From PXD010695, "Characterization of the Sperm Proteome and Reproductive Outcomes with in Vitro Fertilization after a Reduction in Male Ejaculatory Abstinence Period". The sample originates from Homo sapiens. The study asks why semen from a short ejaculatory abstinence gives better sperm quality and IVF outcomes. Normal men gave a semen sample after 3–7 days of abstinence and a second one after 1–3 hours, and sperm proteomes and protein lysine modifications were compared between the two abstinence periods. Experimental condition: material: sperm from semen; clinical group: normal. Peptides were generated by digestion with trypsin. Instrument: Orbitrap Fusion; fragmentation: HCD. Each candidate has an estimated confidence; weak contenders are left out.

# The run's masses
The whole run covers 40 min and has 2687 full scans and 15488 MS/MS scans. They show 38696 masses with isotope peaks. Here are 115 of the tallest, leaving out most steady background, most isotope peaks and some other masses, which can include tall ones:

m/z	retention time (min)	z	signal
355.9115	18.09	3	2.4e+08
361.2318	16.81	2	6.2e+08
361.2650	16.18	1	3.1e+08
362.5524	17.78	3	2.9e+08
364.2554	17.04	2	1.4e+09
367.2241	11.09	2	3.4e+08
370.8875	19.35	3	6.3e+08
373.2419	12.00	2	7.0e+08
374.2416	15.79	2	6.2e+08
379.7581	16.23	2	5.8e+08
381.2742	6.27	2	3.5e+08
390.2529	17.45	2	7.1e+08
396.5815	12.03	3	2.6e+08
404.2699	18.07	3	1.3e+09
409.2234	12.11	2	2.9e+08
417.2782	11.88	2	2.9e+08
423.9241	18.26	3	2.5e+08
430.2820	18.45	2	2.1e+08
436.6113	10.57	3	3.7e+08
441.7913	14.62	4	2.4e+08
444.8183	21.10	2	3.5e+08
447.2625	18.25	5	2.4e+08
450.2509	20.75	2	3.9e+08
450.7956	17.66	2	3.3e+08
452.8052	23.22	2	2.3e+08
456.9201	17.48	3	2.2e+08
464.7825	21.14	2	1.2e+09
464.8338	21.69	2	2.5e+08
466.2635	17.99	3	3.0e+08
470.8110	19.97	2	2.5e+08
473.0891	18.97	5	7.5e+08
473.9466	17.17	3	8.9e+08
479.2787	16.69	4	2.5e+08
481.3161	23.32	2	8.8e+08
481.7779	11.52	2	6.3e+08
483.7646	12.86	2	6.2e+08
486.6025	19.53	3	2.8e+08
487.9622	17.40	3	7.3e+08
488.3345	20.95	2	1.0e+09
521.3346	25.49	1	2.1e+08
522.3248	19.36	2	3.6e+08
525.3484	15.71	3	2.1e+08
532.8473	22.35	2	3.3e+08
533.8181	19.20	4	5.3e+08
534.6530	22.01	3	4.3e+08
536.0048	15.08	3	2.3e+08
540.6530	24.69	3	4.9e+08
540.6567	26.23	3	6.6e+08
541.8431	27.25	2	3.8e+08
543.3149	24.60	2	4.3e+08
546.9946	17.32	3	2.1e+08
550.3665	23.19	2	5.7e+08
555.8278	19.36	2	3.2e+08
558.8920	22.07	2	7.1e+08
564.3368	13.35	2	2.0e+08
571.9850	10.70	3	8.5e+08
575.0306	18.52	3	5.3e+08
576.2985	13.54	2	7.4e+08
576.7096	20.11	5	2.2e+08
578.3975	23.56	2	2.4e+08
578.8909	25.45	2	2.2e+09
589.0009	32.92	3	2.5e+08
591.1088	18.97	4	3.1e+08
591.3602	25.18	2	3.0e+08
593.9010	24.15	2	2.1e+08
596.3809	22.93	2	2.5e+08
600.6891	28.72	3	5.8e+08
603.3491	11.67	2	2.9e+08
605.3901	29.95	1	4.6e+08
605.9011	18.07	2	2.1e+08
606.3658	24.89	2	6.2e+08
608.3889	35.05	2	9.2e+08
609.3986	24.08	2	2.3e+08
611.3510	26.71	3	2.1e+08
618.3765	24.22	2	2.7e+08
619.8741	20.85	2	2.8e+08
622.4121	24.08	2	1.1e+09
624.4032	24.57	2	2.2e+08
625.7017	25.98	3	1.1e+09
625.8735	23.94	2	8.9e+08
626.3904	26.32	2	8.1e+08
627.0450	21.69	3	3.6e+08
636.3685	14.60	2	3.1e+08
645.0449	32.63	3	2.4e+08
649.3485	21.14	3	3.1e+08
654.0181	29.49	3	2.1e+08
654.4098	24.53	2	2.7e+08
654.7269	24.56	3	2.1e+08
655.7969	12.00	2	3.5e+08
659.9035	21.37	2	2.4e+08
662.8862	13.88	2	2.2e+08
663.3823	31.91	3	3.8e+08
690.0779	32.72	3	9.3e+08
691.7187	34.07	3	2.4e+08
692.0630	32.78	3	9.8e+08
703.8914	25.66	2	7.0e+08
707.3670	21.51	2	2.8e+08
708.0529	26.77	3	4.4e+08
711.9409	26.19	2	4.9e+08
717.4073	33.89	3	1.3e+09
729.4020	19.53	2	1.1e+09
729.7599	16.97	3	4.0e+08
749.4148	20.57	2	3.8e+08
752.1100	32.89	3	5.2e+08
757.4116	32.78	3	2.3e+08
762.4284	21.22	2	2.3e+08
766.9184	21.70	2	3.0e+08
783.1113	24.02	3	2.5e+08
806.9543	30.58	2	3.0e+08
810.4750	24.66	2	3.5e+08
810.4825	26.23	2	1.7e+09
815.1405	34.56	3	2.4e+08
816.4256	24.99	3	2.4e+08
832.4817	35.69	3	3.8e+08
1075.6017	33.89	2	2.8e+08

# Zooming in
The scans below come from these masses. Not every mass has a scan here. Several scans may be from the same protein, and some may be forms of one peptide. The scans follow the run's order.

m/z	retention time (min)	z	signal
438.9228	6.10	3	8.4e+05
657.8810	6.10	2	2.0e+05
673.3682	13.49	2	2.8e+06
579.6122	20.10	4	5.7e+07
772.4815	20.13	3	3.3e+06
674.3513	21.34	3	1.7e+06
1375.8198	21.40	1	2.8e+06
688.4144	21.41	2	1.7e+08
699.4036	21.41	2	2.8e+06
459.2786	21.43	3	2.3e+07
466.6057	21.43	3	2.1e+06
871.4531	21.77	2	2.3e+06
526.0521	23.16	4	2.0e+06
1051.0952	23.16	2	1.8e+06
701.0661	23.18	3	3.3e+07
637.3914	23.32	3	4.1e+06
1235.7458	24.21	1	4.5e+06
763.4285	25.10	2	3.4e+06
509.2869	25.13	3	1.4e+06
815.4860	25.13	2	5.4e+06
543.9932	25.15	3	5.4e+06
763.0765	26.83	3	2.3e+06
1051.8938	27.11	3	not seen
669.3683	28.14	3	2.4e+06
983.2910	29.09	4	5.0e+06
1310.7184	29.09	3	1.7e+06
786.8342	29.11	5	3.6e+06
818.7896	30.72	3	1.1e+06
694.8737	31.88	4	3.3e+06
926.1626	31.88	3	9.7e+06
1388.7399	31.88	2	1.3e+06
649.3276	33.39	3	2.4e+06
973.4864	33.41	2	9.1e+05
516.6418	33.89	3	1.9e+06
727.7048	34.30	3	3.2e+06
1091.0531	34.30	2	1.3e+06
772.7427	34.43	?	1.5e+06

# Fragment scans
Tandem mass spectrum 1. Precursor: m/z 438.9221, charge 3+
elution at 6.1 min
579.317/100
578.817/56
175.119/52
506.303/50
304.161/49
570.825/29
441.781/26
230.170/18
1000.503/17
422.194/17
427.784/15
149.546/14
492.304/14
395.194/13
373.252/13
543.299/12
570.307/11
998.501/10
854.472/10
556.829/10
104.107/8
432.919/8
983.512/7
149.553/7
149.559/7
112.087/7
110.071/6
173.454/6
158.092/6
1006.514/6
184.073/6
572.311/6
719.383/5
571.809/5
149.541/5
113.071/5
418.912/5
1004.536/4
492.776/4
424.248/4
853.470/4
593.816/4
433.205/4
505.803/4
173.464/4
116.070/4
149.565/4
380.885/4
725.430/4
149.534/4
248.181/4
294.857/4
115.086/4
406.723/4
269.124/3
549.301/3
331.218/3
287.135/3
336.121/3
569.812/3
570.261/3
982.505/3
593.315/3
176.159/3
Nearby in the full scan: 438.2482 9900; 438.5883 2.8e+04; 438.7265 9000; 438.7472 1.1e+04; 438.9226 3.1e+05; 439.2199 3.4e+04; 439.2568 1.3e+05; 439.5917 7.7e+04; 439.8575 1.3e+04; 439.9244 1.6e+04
ID: (tmt)-TGK(tmt)HEER, probability 0.98
Protein: Heat shock protein beta-1 (HSPB1, P04792)
What each peak is: 110.07 imm. H, 112.09 imm. R-NH3, 158.09 y1-NH3, 175.12 y1, 230.17 intact tag, 287.14 y2-NH3, 304.16 y2, 331.22 b1, 373.25 b3^2, 432.92 precursor-H2O^3, 433.21 y3, 441.78 b4^2, 492.78 y6^2, 506.30 b5^2, 570.26 y4, 570.83 b6^2

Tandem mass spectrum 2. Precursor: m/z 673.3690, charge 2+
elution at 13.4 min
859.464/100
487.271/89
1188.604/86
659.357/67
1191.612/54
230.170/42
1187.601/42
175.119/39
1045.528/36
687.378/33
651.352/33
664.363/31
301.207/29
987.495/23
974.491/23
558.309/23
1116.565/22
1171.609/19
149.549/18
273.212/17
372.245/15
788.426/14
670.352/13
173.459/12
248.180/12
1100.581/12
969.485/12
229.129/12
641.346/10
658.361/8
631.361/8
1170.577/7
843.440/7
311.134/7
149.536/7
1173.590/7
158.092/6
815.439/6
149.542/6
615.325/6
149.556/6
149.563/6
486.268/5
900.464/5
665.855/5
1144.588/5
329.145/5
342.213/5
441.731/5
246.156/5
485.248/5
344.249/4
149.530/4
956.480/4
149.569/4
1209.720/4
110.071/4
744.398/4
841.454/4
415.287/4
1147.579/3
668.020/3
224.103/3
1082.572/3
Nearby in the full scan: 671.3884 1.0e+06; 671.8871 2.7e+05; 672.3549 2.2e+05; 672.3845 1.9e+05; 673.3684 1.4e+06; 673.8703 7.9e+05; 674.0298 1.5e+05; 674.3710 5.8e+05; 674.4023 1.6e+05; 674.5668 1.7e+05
ID: (tmt)-AADATPSGSLAR, probability 0.99
Protein: Coronin-1B (CORO1B, Q9BR76)
What each peak is: 158.09 y1-NH3, 175.12 y1, 229.13 y2-NH3, 230.17 intact tag, 246.16 y2, 273.21 a1, 301.21 b1, 329.15 int. PSGS, 342.21 y3-NH3, 344.25 a2, 372.25 b2, 486.27 y5-NH3, 487.27 b3, 558.31 b4, 631.36 a5, 641.35 b5-H2O, 659.36 b5, 664.36 precursor-H2O^2, 670.35 y7-NH3, 687.38 y7, 788.43 y8, 841.45 y9-H2O, 843.44 b7, 859.46 y9, 900.46 b8, 956.48 y10-H2O, 969.49 b9-H2O, 974.49 y10, 987.50 b9, 1045.53 y11, 1082.57 b10-H2O, 1100.58 b10, 1171.61 b11

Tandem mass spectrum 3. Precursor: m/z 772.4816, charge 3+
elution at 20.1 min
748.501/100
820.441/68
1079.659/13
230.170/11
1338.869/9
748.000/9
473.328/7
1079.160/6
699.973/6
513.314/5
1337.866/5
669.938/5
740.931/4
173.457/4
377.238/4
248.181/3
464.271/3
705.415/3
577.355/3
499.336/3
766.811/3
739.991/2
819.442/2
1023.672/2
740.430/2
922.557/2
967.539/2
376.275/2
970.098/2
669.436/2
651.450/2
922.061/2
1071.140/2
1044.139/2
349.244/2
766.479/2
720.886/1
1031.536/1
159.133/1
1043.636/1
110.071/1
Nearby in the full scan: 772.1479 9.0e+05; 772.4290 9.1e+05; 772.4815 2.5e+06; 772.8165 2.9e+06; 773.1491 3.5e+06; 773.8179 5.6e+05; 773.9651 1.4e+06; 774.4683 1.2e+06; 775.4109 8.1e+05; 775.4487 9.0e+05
ID: (tmt)-FSLQDPPNK(tmt)K(tmt)PK(tmt), probability 0.99
Protein: UDP-glucose 6-dehydrogenase (UGDH, O60701)
What each peak is: 230.17 intact tag, 349.24 a1, 376.28 y1, 377.24 b1, 464.27 b2, 473.33 y2, 577.36 b3, 651.45 y5^2, 699.97 y6^2, 705.42 b4, 739.99 y7-NH3^2, 748.50 y7^2, 766.48 precursor-H2O^3, 766.81 precursor-NH3^3, 820.44 b5, 922.06 b10^2, 922.56 b10^2 iso1, 970.10 y11^2, 1023.67 int. PPNK(tmt)K(tmt)

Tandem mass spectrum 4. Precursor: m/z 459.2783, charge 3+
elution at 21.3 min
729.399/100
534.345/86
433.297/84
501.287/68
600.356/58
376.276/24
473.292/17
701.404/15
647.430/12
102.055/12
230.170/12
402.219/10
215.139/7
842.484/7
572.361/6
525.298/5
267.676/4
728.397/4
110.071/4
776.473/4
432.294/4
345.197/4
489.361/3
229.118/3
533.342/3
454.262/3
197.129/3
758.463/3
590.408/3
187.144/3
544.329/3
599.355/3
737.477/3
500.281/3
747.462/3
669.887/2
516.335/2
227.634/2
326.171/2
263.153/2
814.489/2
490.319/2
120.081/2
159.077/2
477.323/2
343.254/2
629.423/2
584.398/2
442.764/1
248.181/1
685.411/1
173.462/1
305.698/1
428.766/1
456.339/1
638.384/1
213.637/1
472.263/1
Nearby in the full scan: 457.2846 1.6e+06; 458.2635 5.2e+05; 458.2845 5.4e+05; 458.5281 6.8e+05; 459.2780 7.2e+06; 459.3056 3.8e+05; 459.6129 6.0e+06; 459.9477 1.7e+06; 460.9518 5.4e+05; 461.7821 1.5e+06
ID: (tmt)-DGVVEITGK(tmt), probability 0.99
Protein: Heat shock protein beta-1 (HSPB1, P04792)
What each peak is: 102.06 imm. E, 159.08 int. TG, 187.14 int. IT-CO, 197.13 int. IT-H2O, 215.14 int. IT, 229.12 int. VE, 230.17 intact tag, 267.68 y3^2, 345.20 b1, 376.28 y1, 402.22 b2, 433.30 y2, 473.29 a3, 501.29 b3, 516.34 y3-H2O, 534.35 y3, 572.36 a4, 600.36 b4, 629.42 y4-H2O, 647.43 y4, 701.40 a5, 729.40 b5, 758.46 y5-H2O, 776.47 y5, 814.49 a6, 842.48 b6

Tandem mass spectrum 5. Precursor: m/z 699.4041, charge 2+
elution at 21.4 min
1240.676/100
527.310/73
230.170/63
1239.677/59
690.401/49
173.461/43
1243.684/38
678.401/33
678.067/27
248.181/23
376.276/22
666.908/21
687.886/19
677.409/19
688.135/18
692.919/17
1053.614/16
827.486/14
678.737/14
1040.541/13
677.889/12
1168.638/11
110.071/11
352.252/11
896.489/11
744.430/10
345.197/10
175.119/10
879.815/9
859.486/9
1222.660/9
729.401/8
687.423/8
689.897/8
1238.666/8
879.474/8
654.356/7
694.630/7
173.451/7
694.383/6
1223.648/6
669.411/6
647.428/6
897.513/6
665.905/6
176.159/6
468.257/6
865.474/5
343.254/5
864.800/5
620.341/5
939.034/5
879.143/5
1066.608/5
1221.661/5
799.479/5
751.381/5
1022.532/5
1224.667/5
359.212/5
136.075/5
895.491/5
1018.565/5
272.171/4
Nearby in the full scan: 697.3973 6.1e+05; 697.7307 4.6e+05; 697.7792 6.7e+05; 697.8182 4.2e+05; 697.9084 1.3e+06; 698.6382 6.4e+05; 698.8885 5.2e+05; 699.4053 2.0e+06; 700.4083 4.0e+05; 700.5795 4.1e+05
Compared with scan 4, the neutral mass is about 21.98 Da heavier. Recurring here: that scan's b1, y1 and y4. Shifted by that mass: that scan's b5 to 751.38.
ID: (tmt)-DGVVEITGK(tmt), carrying a sodium ion in place of a proton (+21.982 Da) at an undetermined site, probability 0.90
Protein: Heat shock protein beta-1 (HSPB1, P04792)
What each peak is: 230.17 intact tag, 345.20 b1, 376.28 y1, 527.31 y8^2, 647.43 y4, 690.40 precursor-H2O^2, 751.38 b5, 1022.53 b8, 1053.61 y8

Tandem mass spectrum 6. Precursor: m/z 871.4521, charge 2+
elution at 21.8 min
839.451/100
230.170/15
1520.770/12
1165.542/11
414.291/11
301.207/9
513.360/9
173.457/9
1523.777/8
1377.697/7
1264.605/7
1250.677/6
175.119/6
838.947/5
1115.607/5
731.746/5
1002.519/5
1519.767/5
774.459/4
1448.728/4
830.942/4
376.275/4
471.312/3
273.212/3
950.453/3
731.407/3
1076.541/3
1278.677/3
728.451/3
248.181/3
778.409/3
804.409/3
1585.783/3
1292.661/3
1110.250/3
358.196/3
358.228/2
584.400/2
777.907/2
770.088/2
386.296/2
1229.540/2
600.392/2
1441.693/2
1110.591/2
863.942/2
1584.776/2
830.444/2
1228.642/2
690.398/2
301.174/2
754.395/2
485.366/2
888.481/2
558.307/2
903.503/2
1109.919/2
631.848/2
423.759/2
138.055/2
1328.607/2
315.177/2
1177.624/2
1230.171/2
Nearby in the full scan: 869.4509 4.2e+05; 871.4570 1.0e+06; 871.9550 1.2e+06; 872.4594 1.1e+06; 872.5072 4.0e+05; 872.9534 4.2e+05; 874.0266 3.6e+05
ID: (tmt)-ALVSQC(cam)NLYM(ox)AAR, probability 0.99
Protein: Cysteine--tRNA ligase, cytoplasmic (CARS1, P49589)
What each peak is: 175.12 y1, 230.17 intact tag, 273.21 a1, 301.21 b1, 386.30 a2, 414.29 b2, 485.37 a3, 513.36 b3, 600.39 b4, 728.45 b5, 839.45 precursor-CH4SO^2, 888.48 b6, 950.45 y8-CH4SO, 1002.52 b7, 1115.61 b8, 1165.54 y10-CH4SO, 1229.54 y10, 1250.68 a9, 1264.61 y11-CH4SO, 1278.68 b9, 1328.61 y11, 1377.70 y12-CH4SO, 1441.69 y12

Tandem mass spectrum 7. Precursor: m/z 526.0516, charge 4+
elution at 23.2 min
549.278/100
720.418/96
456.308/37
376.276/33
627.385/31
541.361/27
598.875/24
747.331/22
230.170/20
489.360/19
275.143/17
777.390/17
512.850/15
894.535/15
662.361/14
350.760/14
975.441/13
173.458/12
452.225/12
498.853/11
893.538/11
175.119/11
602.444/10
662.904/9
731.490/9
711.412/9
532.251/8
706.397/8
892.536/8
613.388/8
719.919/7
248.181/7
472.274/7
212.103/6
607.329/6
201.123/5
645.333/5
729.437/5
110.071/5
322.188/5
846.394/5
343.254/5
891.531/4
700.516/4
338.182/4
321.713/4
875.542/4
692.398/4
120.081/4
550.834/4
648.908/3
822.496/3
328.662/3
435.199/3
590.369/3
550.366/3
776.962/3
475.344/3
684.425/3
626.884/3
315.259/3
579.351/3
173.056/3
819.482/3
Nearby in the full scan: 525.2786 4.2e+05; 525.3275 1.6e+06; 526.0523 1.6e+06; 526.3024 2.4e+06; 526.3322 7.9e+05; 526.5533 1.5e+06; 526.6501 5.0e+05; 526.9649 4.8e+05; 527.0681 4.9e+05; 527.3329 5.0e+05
ID: (tmt)-LK(tmt)PNLGN(deam)GADLPNYR, probability 0.98
Protein: Nuclear migration protein nudC (NUDC, Q9Y266)
What each peak is: 173.06 int. GN(deam), 175.12 y1, 212.10 int. PN, 230.17 intact tag, 275.14 y4^2, 315.26 a1, 338.18 y2, 343.25 b1, 350.76 b2^2, 435.20 y3-NH3, 452.23 y3, 456.31 b4^2, 512.85 b5^2, 532.25 y4-NH3, 541.36 b6^2, 549.28 y4, 598.88 b7^2, 627.39 b8^2, 645.33 y5-NH3, 662.36 y5, 662.90 b9^2, 700.52 b2, 711.41 b10-H2O^2, 720.42 b10^2, 776.96 b11^2, 777.39 y6

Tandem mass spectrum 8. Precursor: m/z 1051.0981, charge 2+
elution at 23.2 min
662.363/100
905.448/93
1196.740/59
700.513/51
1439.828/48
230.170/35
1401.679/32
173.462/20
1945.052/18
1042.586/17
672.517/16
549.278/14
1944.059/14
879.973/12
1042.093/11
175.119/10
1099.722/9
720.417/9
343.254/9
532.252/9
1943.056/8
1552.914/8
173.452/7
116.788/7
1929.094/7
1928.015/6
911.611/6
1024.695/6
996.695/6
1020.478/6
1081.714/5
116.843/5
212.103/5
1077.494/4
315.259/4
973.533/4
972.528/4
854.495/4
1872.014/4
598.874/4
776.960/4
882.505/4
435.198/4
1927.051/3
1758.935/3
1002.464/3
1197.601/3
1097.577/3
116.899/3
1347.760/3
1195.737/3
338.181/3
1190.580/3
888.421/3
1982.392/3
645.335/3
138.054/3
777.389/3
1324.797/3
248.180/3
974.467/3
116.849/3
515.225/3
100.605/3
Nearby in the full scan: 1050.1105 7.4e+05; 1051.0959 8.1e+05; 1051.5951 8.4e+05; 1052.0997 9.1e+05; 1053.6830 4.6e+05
The same neutral mass as scan 7, in a different charge state and at about the same time. The peaks in common include that scan's b7^2, b10^2, b11^2, y1, y2, y4, y5 and y6.
ID: (tmt)-LK(tmt)PNLGN(deam)GADLPNYR, probability 0.99
Protein: Nuclear migration protein nudC (NUDC, Q9Y266)
What each peak is: 175.12 y1, 212.10 int. PN, 230.17 intact tag, 315.26 a1, 338.18 y2, 343.25 b1, 435.20 y3-NH3, 532.25 y4-NH3, 549.28 y4, 598.87 b7^2, 645.34 y5-NH3, 662.36 y5, 672.52 a2, 700.51 b2, 720.42 b10^2, 776.96 b11^2, 777.39 y6, 879.97 y14^2, 882.51 b13^2, 888.42 y8-NH3, 905.45 y8, 911.61 b4, 996.70 a5, 1002.46 y9-H2O, 1020.48 y9, 1024.70 b5, 1042.09 precursor-H2O^2, 1042.59 precursor-NH3^2, 1077.49 y10, 1081.71 b6, 1190.58 y11, 1196.74 b7, 1324.80 b9, 1401.68 y13, 1439.83 b10, 1552.91 b11, 1758.94 y14

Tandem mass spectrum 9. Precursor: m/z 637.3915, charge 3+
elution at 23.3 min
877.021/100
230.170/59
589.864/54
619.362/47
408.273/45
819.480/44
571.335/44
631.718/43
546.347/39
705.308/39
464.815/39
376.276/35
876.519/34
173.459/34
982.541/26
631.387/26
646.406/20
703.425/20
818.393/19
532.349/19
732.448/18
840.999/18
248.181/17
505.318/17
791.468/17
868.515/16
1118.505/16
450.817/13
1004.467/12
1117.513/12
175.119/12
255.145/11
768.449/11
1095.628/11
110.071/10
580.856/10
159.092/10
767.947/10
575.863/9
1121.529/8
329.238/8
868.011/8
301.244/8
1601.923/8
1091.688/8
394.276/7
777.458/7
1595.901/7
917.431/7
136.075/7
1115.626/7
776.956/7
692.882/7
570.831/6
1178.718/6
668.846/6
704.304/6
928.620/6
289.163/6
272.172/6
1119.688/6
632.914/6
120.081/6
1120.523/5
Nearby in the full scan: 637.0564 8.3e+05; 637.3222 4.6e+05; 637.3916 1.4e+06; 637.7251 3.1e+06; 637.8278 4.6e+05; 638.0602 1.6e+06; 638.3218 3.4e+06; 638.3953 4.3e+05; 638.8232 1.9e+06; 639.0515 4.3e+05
ID: (tmt)-VK(tmt)ELYSLNEK(tmt), probability 0.99
Protein: Mitochondrial calcium uniporter regulator 1 (MCUR1, Q96AQ8)
What each peak is: 136.08 imm. Y, 230.17 intact tag, 301.24 a1, 329.24 b1, 376.28 y1, 408.27 b3^2, 464.82 b4^2, 505.32 y2, 546.35 b5^2, 580.86 b6-H2O^2, 589.86 b6^2, 619.36 y3, 631.39 precursor-H2O^3, 631.72 precursor-NH3^3, 646.41 b7^2, 703.43 b8^2, 732.45 y4, 767.95 b9^2, 768.45 b9^2 iso1, 791.47 y9^2, 819.48 y5, 928.62 b4, 982.54 y6, 1091.69 b5, 1095.63 y7, 1178.72 b6

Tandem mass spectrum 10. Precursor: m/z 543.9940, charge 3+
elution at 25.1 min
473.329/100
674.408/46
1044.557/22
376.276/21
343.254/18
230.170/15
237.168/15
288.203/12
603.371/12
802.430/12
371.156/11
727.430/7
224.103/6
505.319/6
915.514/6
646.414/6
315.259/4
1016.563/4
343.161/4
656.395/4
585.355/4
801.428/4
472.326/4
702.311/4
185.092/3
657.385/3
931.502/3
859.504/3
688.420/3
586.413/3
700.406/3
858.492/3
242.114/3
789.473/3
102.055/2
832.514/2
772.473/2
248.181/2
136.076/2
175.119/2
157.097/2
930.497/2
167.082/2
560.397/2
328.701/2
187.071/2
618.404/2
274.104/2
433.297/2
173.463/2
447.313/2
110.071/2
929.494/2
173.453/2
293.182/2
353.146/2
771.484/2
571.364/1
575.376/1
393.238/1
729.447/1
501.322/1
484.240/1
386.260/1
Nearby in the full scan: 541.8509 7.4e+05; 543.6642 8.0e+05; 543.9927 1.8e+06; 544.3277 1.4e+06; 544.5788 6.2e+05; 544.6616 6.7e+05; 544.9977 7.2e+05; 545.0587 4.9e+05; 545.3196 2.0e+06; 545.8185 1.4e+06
ID: (tmt)-IPYAPSGEIPK(tmt), probability 0.99
Protein: UDP-glucose 6-dehydrogenase (UGDH, O60701)
What each peak is: 102.06 imm. E, 136.08 imm. Y, 157.10 int. PS-CO, 167.08 int. PS-H2O, 185.09 int. PS, 187.07 int. GE, 224.10 int. PSG-H2O, 230.17 intact tag, 237.17 y2^2, 242.11 int. PSG, 274.10 int. SGE, 315.26 a1, 343.25 b1, 371.16 int. PSGE, 376.28 y1, 473.33 y2, 484.24 int. PSGEI, 575.38 a3, 585.36 b3-H2O, 586.41 y3, 603.37 b3, 646.41 a4, 656.40 b4-H2O, 674.41 b4, 772.47 y5, 858.49 b6, 859.50 y6, 915.51 b7, 1016.56 a8, 1044.56 b8

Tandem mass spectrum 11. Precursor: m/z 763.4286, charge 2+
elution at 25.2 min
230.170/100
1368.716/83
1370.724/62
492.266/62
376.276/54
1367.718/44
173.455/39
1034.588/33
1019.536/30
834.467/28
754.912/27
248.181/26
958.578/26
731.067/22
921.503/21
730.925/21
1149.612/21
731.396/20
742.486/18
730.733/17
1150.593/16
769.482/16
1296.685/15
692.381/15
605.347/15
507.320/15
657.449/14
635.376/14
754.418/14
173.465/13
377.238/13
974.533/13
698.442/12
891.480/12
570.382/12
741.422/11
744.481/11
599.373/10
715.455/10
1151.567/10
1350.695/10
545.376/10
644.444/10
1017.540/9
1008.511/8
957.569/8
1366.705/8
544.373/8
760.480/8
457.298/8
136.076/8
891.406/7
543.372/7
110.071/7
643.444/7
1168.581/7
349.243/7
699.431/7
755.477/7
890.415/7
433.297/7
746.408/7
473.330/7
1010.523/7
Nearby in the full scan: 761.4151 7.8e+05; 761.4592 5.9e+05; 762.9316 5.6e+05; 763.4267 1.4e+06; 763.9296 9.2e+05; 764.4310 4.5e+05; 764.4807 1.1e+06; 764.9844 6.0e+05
ID: (tmt)-FDLSAQQMK(tmt), probability 0.99
Protein: BBSome complex member BBS5 (BBS5, Q8N3I7)
What each peak is: 230.17 intact tag, 349.24 a1, 376.28 y1, 377.24 b1, 492.27 b2, 507.32 y2, 605.35 b3, 635.38 y3, 692.38 b4, 746.41 y4-NH3, 754.42 precursor-H2O^2, 754.91 precursor-NH3^2, 834.47 y5, 891.48 b6, 921.50 y6, 1019.54 b7, 1034.59 y7, 1149.61 y8

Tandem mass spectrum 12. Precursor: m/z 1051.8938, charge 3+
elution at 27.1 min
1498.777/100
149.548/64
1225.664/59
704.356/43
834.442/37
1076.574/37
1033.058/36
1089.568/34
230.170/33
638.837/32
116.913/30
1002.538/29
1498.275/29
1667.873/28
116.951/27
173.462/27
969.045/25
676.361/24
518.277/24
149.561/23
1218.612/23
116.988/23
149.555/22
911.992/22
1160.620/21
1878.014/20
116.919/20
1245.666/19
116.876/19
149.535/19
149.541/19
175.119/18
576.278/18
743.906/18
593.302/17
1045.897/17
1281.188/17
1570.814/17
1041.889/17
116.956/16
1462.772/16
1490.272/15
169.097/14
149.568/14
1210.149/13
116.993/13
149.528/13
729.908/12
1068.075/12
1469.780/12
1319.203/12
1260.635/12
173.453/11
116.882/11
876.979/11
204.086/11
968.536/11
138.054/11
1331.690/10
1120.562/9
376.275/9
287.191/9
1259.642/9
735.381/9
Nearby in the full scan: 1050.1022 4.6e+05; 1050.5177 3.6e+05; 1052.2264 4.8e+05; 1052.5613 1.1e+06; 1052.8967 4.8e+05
ID: (tmt)-GGSSWPGYVRPLPPAAIESPAVAAPAYSR, probability 0.99
Protein: Heat shock protein beta-1 (HSPB1, P04792)
What each peak is: 169.10 int. PA, 175.12 y1, 230.17 intact tag, 287.19 b1, 518.28 b4, 576.28 y5-NH3, 593.30 y5, 638.84 b10^2, 676.36 a5, 704.36 b5, 735.38 y7, 743.91 b12^2, 834.44 y8, 911.99 b16^2, 968.54 b17^2, 969.05 b17^2 iso1, 1002.54 y10, 1033.06 b18^2, 1045.90 precursor-H2O^3, 1076.57 b19^2, 1089.57 y11, 1120.56 b9, 1160.62 b21^2, 1210.15 b22^2, 1218.61 y12, 1225.66 y24^2, 1245.67 b23^2, 1259.64 b10-NH3, 1260.64 b10-NH3 iso1, 1281.19 b24^2, 1331.69 y13, 1469.78 b12-NH3, 1490.27 b28^2, 1570.81 y16, 1667.87 y17, 1878.01 y19

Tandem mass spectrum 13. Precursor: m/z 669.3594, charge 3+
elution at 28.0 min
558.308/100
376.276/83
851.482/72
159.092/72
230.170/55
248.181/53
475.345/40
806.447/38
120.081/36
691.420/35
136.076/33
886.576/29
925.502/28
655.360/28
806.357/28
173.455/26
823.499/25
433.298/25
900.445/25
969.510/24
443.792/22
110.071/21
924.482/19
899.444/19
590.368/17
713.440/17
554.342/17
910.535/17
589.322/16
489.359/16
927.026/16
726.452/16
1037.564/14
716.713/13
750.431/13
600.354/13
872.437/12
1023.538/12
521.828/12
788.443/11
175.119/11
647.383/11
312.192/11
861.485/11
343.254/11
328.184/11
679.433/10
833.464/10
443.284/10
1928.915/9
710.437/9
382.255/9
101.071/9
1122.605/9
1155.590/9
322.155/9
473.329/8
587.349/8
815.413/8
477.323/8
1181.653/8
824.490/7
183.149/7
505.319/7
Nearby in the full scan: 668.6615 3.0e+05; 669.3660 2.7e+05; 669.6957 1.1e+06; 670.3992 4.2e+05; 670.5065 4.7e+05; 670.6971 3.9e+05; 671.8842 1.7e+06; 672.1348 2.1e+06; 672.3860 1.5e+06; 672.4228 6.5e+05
ID: (tmt)-NVDPPVWYDTDVK(tmt), probability 0.99
Protein: Protein HID1 (HID1, Q8IV36)
What each peak is: 136.08 imm. Y, 159.09 imm. W, 230.17 intact tag, 376.28 y1, 443.28 b2, 475.35 y2, 558.31 b3, 590.37 y3, 655.36 b4, 691.42 y4, 788.44 y5-H2O, 806.45 y5, 851.48 b6, 969.51 y6, 1037.56 b7, 1155.59 y7

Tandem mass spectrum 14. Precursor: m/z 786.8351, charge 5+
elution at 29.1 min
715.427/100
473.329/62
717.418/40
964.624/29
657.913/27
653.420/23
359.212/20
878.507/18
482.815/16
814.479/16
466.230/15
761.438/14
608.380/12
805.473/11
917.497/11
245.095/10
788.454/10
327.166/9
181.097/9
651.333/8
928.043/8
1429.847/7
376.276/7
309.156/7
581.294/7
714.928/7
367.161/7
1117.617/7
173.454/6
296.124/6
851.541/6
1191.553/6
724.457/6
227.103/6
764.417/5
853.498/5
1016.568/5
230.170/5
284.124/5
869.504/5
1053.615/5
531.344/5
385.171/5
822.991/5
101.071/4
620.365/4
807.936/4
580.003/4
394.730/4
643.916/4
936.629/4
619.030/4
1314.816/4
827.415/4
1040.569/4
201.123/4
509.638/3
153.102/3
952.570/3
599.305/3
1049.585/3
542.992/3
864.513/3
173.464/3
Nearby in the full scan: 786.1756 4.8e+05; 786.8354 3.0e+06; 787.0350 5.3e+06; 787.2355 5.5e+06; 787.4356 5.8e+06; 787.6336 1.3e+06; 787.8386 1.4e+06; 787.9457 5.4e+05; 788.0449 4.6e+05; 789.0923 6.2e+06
ID: (tmt)-K(tmt)YTLPPGVDPTQVSSSLSPEGTLTVEAPM(ox)PK(tmt), probability 0.99
Protein: Heat shock protein beta-1 (HSPB1, P04792)
What each peak is: 101.07 imm. Q, 201.12 int. SL, 227.10 int. PE, 230.17 intact tag, 245.10 int. PM(ox), 284.12 int. PEG, 309.16 int. PTQ-H2O, 327.17 int. PTQ, 359.21 y4^2, 376.28 y1, 385.17 int. PEGT, 394.73 y5^2, 466.23 int. PPGVD, 473.33 y2, 482.82 b4^2, 531.34 b5^2, 599.31 int. PEGTLT, 608.38 b7^2, 620.37 y3, 653.42 y4-CH4SO, 657.91 b8^2, 715.43 b9^2, 717.42 y4, 724.46 y5-CH4SO, 788.45 y5, 805.47 b11-H2O^2, 807.94 y13^2, 814.48 b11^2, 851.54 b3, 853.50 y6-CH4SO, 869.50 b12-H2O^2, 878.51 b12^2, 917.50 y6, 928.04 b13^2, 936.63 a4, 952.57 y7-CH4SO, 964.62 b4, 1016.57 y7, 1049.59 b16-H2O^2, 1053.62 y8-CH4SO, 1117.62 y8, 1314.82 b8, 1429.85 b9

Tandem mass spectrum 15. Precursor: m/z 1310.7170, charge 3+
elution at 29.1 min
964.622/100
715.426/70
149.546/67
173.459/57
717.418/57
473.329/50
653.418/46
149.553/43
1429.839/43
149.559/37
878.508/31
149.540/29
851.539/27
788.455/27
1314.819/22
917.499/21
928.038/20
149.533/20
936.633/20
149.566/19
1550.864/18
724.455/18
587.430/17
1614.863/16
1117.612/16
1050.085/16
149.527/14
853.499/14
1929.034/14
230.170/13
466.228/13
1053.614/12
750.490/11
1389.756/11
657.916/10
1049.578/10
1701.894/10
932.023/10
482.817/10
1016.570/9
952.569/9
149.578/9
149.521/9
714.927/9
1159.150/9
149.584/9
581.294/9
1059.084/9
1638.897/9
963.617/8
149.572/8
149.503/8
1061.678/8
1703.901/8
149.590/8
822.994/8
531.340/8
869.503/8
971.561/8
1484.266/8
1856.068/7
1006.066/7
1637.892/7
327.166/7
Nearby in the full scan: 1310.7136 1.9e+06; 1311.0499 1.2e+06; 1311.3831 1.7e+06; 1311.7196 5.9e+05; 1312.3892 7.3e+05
The same neutral mass as scan 14, at another charge and at about the same time. Recurring here: that scan's b12^2, b13^2, y2, y4, y5, y6, y7 and y8.
ID: (tmt)-K(tmt)YTLPPGVDPTQVSSSLSPEGTLTVEAPM(ox)PK(tmt), probability 0.99
Protein: Heat shock protein beta-1 (HSPB1, P04792)
What each peak is: 230.17 intact tag, 327.17 int. PTQ, 466.23 int. PPGVD, 473.33 y2, 482.82 b4^2, 531.34 b5^2, 587.43 b1, 653.42 y4-CH4SO, 657.92 b8^2, 715.43 b9^2, 717.42 y4, 724.46 y5-CH4SO, 750.49 b2, 788.46 y5, 851.54 b3, 853.50 y6-CH4SO, 869.50 b12-H2O^2, 878.51 b12^2, 917.50 y6, 928.04 b13^2, 936.63 a4, 952.57 y7-CH4SO, 964.62 b4, 971.56 b14^2, 1006.07 b15-H2O^2, 1016.57 y7, 1049.58 b16-H2O^2, 1050.09 b16-NH3^2, 1053.61 y8-CH4SO, 1061.68 b5, 1117.61 y8, 1314.82 b8, 1429.84 b9, 1550.86 y13-CH4SO, 1614.86 y13, 1637.89 y14-CH4SO, 1638.90 y14-CH4SO iso1, 1701.89 y14

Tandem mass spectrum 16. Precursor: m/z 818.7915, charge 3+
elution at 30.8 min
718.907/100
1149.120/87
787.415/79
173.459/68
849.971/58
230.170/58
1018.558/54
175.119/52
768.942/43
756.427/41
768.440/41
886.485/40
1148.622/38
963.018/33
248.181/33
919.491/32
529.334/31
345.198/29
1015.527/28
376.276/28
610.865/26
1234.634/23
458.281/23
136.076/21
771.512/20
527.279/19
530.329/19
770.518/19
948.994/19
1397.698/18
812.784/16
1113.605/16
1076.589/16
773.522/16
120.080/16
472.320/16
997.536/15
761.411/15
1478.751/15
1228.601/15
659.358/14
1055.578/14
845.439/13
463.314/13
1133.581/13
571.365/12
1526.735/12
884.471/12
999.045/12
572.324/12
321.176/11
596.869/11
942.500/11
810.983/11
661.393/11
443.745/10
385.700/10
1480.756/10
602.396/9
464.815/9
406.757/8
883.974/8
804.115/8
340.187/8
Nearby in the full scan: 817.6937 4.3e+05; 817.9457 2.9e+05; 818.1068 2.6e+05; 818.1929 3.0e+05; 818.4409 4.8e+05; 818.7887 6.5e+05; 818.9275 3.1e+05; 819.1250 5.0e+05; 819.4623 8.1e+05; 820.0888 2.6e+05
ID: (tmt)-DIIK(tmt)EYTDVYPEIIER, probability 0.99
Protein: Melanoma-associated antigen D2 (MAGED2, Q9UNF1)
What each peak is: 136.08 imm. Y, 175.12 y1, 230.17 intact tag, 340.19 int. PEI, 345.20 b1, 458.28 b2, 464.82 b4^2, 529.33 b5^2, 530.33 y4, 571.37 b3, 610.87 b6^2, 661.39 b7^2, 718.91 b8^2, 756.43 y6, 768.44 b9^2, 768.94 b9^2 iso1, 812.78 precursor-H2O^3, 849.97 b10^2, 919.49 y7, 942.50 y13^2, 963.02 b12^2, 999.05 y14^2, 1018.56 y8, 1055.58 y15^2, 1133.58 y9, 1234.63 y10, 1397.70 y11, 1526.74 y12

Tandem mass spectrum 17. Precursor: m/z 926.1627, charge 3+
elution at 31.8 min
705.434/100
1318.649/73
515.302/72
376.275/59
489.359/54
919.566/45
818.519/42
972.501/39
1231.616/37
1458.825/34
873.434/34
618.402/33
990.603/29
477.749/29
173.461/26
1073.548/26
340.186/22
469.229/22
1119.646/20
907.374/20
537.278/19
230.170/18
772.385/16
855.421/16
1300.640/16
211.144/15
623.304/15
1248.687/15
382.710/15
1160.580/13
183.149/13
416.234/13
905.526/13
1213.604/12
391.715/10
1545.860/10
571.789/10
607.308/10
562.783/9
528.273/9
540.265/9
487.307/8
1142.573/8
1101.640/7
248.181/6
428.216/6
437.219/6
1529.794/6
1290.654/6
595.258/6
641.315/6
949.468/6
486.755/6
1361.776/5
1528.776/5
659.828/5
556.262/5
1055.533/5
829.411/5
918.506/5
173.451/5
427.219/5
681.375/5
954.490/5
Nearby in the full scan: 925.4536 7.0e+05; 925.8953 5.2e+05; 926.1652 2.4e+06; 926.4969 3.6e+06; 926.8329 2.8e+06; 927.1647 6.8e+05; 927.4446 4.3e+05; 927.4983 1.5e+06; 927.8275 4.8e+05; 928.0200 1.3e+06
ID: (tmt)-GEVPC(cam)TVTSASPLEEATLSELK(tmt), probability 0.99
Protein: ATP synthase peripheral stalk subunit OSCP, mitochondrial (ATP5PO, P48047)
What each peak is: 183.15 int. PL-CO, 211.14 int. PL, 230.17 intact tag, 340.19 int. PLE, 376.28 y1, 416.23 b2, 427.22 int. SPLE, 469.23 int. PLEE, 487.31 a3, 489.36 y2, 515.30 b3, 540.27 int. PLEEA, 618.40 y3, 641.32 int. PLEEAT, 705.43 y4, 772.39 b5, 818.52 y5, 855.42 b6-H2O, 873.43 b6, 919.57 y6, 954.49 b7-H2O, 972.50 b7, 990.60 y7, 1055.53 b8-H2O, 1073.55 b8, 1101.64 y8-H2O, 1119.65 y8, 1142.57 b9-H2O, 1160.58 b9, 1213.60 b10-H2O, 1231.62 b10, 1248.69 y9, 1290.65 a11, 1300.64 b11-H2O, 1318.65 b11, 1361.78 y10, 1458.83 y11, 1528.78 b13, 1545.86 y12

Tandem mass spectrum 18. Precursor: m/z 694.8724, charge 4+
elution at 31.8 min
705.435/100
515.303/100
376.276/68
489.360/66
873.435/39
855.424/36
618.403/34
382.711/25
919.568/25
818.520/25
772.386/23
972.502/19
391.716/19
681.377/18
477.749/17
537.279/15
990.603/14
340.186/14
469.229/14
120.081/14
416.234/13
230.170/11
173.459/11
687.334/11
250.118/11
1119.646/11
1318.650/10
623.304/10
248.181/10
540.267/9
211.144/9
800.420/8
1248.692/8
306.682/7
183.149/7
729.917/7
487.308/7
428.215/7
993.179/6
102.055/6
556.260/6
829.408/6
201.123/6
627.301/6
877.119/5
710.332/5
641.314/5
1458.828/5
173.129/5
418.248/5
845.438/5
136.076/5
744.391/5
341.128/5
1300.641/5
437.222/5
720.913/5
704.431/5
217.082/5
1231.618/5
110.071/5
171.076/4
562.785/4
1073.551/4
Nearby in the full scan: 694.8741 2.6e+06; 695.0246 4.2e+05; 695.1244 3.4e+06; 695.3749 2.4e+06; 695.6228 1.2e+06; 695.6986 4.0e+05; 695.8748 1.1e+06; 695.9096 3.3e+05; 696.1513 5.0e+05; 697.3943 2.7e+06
Same neutral mass as scan 17, in a different charge state and at about the same time. Shared peaks include scan 17's y3, y4, y5, y6, y7, y8, y9 and y11.
ID: (tmt)-GEVPC(cam)TVTSASPLEEATLSELK(tmt), probability 0.99
Protein: ATP synthase peripheral stalk subunit OSCP, mitochondrial (ATP5PO, P48047)
What each peak is: 102.06 imm. E, 173.13 int. TV-CO, 183.15 int. PL-CO, 201.12 int. TV, 211.14 int. PL, 217.08 int. SE, 230.17 intact tag, 340.19 int. PLE, 376.28 y1, 416.23 b2, 469.23 int. PLEE, 487.31 a3, 489.36 y2, 515.30 b3, 540.27 int. PLEEA, 618.40 y3, 641.31 int. PLEEAT, 705.44 y4, 720.91 y11-H2O^2, 729.92 y11^2, 744.39 a5, 772.39 b5, 818.52 y5, 845.44 a6, 855.42 b6-H2O, 873.44 b6, 919.57 y6, 972.50 b7, 990.60 y7, 1073.55 b8, 1119.65 y8, 1231.62 b10, 1248.69 y9, 1300.64 b11-H2O, 1318.65 b11, 1458.83 y11

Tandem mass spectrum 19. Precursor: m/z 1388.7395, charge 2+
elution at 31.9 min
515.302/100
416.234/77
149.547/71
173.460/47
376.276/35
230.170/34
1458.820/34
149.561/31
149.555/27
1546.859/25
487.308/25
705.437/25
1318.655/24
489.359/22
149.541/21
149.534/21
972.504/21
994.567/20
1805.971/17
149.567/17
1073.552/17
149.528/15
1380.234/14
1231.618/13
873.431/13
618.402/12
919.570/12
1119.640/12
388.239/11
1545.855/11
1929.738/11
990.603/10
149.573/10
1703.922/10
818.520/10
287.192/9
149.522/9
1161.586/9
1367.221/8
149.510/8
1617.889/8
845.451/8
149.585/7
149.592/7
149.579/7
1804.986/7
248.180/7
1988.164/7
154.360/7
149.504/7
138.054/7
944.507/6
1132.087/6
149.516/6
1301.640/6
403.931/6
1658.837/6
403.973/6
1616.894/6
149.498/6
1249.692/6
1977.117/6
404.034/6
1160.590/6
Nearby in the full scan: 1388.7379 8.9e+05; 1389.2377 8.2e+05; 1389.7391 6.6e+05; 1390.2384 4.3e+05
Same neutral mass as scan 17, in a different charge state and at about the same time. The peaks in common include that scan's y3, y4, y5, y6, y7, y8, y11 and y12.
ID: (tmt)-GEVPC(cam)TVTSASPLEEATLSELK(tmt), probability 0.99
Protein: ATP synthase peripheral stalk subunit OSCP, mitochondrial (ATP5PO, P48047)
What each peak is: 230.17 intact tag, 287.19 b1, 376.28 y1, 388.24 a2, 416.23 b2, 487.31 a3, 489.36 y2, 515.30 b3, 618.40 y3, 705.44 y4, 818.52 y5, 873.43 b6, 919.57 y6, 944.51 a7, 972.50 b7, 990.60 y7, 1073.55 b8, 1119.64 y8, 1160.59 b9, 1231.62 b10, 1318.66 b11, 1380.23 precursor-NH3^2, 1458.82 y11, 1545.86 y12, 1616.89 y13, 1617.89 y13 iso1, 1703.92 y14, 1804.99 y15

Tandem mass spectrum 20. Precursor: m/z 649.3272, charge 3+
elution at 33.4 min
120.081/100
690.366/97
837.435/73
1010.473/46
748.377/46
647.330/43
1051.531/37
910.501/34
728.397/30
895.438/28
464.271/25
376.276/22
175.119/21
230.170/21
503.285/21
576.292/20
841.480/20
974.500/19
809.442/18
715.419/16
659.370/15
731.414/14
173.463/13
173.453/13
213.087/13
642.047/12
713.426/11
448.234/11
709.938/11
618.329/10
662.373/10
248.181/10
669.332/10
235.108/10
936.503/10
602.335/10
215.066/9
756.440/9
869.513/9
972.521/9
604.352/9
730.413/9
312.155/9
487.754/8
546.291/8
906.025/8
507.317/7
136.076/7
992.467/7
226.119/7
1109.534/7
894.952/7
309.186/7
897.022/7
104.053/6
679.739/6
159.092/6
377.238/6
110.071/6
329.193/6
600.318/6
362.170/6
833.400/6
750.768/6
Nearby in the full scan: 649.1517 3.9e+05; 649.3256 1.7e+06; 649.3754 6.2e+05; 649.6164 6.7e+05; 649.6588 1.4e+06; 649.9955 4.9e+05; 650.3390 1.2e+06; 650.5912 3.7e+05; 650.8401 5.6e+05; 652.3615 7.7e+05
ID: (tmt)-FSPEFVDFTAQC(cam)LR, probability 0.99
Protein: Dual specificity mitogen-activated protein kinase kinase 3 (MAP2K3, P46734)
What each peak is: 120.08 imm. F, 175.12 y1, 230.17 intact tag, 362.17 int. FVD, 377.24 b1, 448.23 y3, 464.27 b2, 576.29 y4, 647.33 y5, 662.37 a4, 690.37 b4, 748.38 y6, 809.44 a5, 837.44 b5, 895.44 y7, 936.50 b6, 992.47 y8-H2O, 1010.47 y8, 1051.53 b7, 1109.53 y9

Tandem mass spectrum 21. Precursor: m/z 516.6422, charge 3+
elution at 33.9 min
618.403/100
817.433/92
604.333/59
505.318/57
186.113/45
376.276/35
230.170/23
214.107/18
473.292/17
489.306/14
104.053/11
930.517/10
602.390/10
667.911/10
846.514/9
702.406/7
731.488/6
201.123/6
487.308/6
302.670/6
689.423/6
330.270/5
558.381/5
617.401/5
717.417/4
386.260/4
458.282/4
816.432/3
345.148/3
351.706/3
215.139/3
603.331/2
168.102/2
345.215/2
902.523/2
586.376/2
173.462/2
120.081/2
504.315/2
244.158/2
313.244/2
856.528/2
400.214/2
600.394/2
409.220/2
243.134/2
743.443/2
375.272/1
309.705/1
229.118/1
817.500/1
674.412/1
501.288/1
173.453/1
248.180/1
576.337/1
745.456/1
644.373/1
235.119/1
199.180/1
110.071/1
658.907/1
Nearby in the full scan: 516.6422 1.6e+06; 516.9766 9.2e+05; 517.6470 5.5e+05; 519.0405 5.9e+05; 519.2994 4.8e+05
ID: (tmt)-DLPFVEIEK(tmt), probability 0.50 or (tmt)-DLPFVEEIK(tmt), probability 0.25 or something unlisted, probability 0.25
The order of two neighbouring residues is in doubt.
What each peak is (top candidate): 120.08 imm. F, 230.17 intact tag, 244.16 y2-H2O^2, 309.71 y3^2, 376.28 y1, 458.28 b2, 487.31 y2-H2O, 505.32 y2, 600.39 y3-H2O, 618.40 y3, 674.41 a4, 702.41 b4, 846.51 y5, 902.52 a6, 930.52 b6

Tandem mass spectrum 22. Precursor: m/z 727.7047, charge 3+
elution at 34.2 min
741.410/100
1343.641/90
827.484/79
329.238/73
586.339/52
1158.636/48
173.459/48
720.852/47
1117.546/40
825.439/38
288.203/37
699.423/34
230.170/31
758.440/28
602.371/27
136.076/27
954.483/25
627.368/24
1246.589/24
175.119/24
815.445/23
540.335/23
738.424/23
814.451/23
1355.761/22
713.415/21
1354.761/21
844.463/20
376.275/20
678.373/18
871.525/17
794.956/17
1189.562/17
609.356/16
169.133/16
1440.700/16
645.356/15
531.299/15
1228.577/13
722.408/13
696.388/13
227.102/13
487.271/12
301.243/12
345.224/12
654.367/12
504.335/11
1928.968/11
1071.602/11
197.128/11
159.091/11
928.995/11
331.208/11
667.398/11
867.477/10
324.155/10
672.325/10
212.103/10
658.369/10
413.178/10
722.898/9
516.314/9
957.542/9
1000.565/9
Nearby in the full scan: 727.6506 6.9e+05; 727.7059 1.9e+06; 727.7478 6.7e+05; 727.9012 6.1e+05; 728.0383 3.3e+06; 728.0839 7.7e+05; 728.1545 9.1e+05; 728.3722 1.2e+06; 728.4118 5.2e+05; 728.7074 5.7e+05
ID: (tmt)-VPNSNPPEYEFFWGLR, probability 0.99
Protein: Melanoma-associated antigen D2 (MAGED2, Q9UNF1)
What each peak is: 136.08 imm. Y, 159.09 imm. W, 175.12 y1, 212.10 int. PN, 227.10 int. PE, 230.17 intact tag, 288.20 y2, 301.24 a1, 324.16 int. PPE, 329.24 b1, 345.22 y3, 413.18 int. PNSN, 531.30 y4, 540.34 b3, 609.36 b4-H2O, 627.37 b4, 672.33 y10^2, 678.37 y5, 713.42 a5, 720.85 y11^2, 741.41 b5, 825.44 y6, 954.48 y7, 1117.55 y8, 1228.58 y9-H2O, 1246.59 y9, 1343.64 y10, 1440.70 y11

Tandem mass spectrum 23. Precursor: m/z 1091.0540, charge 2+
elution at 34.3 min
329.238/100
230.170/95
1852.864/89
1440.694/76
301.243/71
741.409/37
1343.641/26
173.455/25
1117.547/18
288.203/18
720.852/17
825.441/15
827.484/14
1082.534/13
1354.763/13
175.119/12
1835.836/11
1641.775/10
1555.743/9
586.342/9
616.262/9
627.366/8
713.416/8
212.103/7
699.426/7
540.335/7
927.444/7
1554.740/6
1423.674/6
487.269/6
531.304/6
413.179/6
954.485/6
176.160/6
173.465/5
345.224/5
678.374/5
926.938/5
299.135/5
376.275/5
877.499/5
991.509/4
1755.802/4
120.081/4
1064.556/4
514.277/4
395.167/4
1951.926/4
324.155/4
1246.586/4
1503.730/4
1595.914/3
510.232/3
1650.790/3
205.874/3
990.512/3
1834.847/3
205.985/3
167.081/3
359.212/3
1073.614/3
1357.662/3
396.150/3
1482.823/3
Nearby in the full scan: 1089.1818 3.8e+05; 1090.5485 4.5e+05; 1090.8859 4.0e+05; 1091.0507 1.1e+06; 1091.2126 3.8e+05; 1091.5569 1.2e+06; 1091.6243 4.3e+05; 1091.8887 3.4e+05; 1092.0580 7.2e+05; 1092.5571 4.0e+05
Same neutral mass as scan 22, in a different charge state and at about the same time. Shared peaks include scan 22's y5, y6, y7, y8, y9, y10, y11 and y11^2.
ID: (tmt)-VPNSNPPEYEFFWGLR, probability 0.99
Protein: Melanoma-associated antigen D2 (MAGED2, Q9UNF1)
What each peak is: 120.08 imm. F, 175.12 y1, 212.10 int. PN, 230.17 intact tag, 288.20 y2, 299.14 int. PNS, 301.24 a1, 324.16 int. PPE, 329.24 b1, 345.22 y3, 413.18 int. PNSN, 510.23 int. PNSNP, 514.28 y4-NH3, 531.30 y4, 540.34 b3, 616.26 int. PPEYE, 627.37 b4, 678.37 y5, 713.42 a5, 720.85 y11^2, 741.41 b5, 825.44 y6, 926.94 y15^2, 927.44 y15^2 iso1, 954.49 y7, 1064.56 b8, 1082.53 precursor-NH3^2, 1117.55 y8, 1246.59 y9, 1343.64 y10, 1423.67 y11-NH3, 1440.69 y11, 1503.73 b11, 1554.74 y12, 1555.74 y12 iso1, 1641.78 y13, 1650.79 b12, 1755.80 y14, 1834.85 y15-H2O, 1835.84 y15-NH3, 1852.86 y15

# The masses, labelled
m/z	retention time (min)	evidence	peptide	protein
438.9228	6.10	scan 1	(tmt)-TGK(tmt)HEER	HSPB1
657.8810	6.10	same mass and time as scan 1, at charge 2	(tmt)-TGK(tmt)HEER	HSPB1
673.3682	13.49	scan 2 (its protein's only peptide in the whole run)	(tmt)-AADATPSGSLAR	CORO1B (rests on one peptide)
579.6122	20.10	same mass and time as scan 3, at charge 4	(tmt)-FSLQDPPNK(tmt)K(tmt)PK(tmt)	UGDH
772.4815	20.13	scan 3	(tmt)-FSLQDPPNK(tmt)K(tmt)PK(tmt)	UGDH
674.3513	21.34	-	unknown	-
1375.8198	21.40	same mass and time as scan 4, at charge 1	(tmt)-DGVVEITGK(tmt)	HSPB1
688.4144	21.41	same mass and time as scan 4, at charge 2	(tmt)-DGVVEITGK(tmt)	HSPB1
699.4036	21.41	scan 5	(tmt)-DGVVEITGK(tmt), carrying a sodium ion in place of a proton (+21.982 Da) at an undetermined site	HSPB1
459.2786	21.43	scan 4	(tmt)-DGVVEITGK(tmt)	HSPB1
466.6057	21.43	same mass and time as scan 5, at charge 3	(tmt)-DGVVEITGK(tmt) + a sodium ion in place of a proton (+21.982 Da) (site open)	HSPB1
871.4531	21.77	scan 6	(tmt)-ALVSQC(cam)NLYM(ox)AAR	CARS1
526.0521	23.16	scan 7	(tmt)-LK(tmt)PNLGN(deam)GADLPNYR	NUDC
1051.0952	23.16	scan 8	(tmt)-LK(tmt)PNLGN(deam)GADLPNYR	NUDC
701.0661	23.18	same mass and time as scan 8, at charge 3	(tmt)-LK(tmt)PNLGN(deam)GADLPNYR	NUDC
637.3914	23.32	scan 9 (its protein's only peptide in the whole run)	(tmt)-VK(tmt)ELYSLNEK(tmt)	MCUR1 (rests on one peptide)
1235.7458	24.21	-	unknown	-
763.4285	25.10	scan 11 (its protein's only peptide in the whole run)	(tmt)-FDLSAQQMK(tmt)	BBS5 (rests on one peptide)
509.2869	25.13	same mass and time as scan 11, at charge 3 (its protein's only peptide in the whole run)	(tmt)-FDLSAQQMK(tmt)	BBS5 (rests on one peptide)
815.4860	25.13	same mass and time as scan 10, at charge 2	(tmt)-IPYAPSGEIPK(tmt)	UGDH
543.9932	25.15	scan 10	(tmt)-IPYAPSGEIPK(tmt)	UGDH
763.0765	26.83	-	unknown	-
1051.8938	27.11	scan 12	(tmt)-GGSSWPGYVRPLPPAAIESPAVAAPAYSR	HSPB1
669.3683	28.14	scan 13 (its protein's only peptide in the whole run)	(tmt)-NVDPPVWYDTDVK(tmt)	HID1 (rests on one peptide)
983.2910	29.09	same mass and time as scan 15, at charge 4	(tmt)-K(tmt)YTLPPGVDPTQVSSSLSPEGTLTVEAPM(ox)PK(tmt)	HSPB1
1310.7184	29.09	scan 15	(tmt)-K(tmt)YTLPPGVDPTQVSSSLSPEGTLTVEAPM(ox)PK(tmt)	HSPB1
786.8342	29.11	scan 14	(tmt)-K(tmt)YTLPPGVDPTQVSSSLSPEGTLTVEAPM(ox)PK(tmt)	HSPB1
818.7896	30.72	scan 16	(tmt)-DIIK(tmt)EYTDVYPEIIER	MAGED2
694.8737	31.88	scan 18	(tmt)-GEVPC(cam)TVTSASPLEEATLSELK(tmt)	ATP5PO
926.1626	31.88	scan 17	(tmt)-GEVPC(cam)TVTSASPLEEATLSELK(tmt)	ATP5PO
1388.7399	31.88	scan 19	(tmt)-GEVPC(cam)TVTSASPLEEATLSELK(tmt)	ATP5PO
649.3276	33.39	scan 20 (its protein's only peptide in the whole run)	(tmt)-FSPEFVDFTAQC(cam)LR	MAP2K3 (rests on one peptide)
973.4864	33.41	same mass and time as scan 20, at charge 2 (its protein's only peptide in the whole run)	(tmt)-FSPEFVDFTAQC(cam)LR	MAP2K3 (rests on one peptide)
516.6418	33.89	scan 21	(tmt)-DLPFVEIEK(tmt) (uncertain)	-
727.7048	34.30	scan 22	(tmt)-VPNSNPPEYEFFWGLR	MAGED2
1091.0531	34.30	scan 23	(tmt)-VPNSNPPEYEFFWGLR	MAGED2
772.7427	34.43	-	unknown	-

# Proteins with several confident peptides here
- Scans 1, 4, 5, 12, 14 and 15: 4 peptides of Heat shock protein beta-1 (HSPB1, P04792). These scans cover residues 47-75, 115-127 and 141-171 of its 205 residues.
- Scans 3 and 10: 2 peptides of UDP-glucose 6-dehydrogenase (UGDH, O60701). These scans cover residues 471-493 of its 494 residues.
- Scans 16, 22 and 23: 2 peptides of Melanoma-associated antigen D2 (MAGED2, Q9UNF1). These scans cover residues 308-323 and 431-446 of its 606 residues.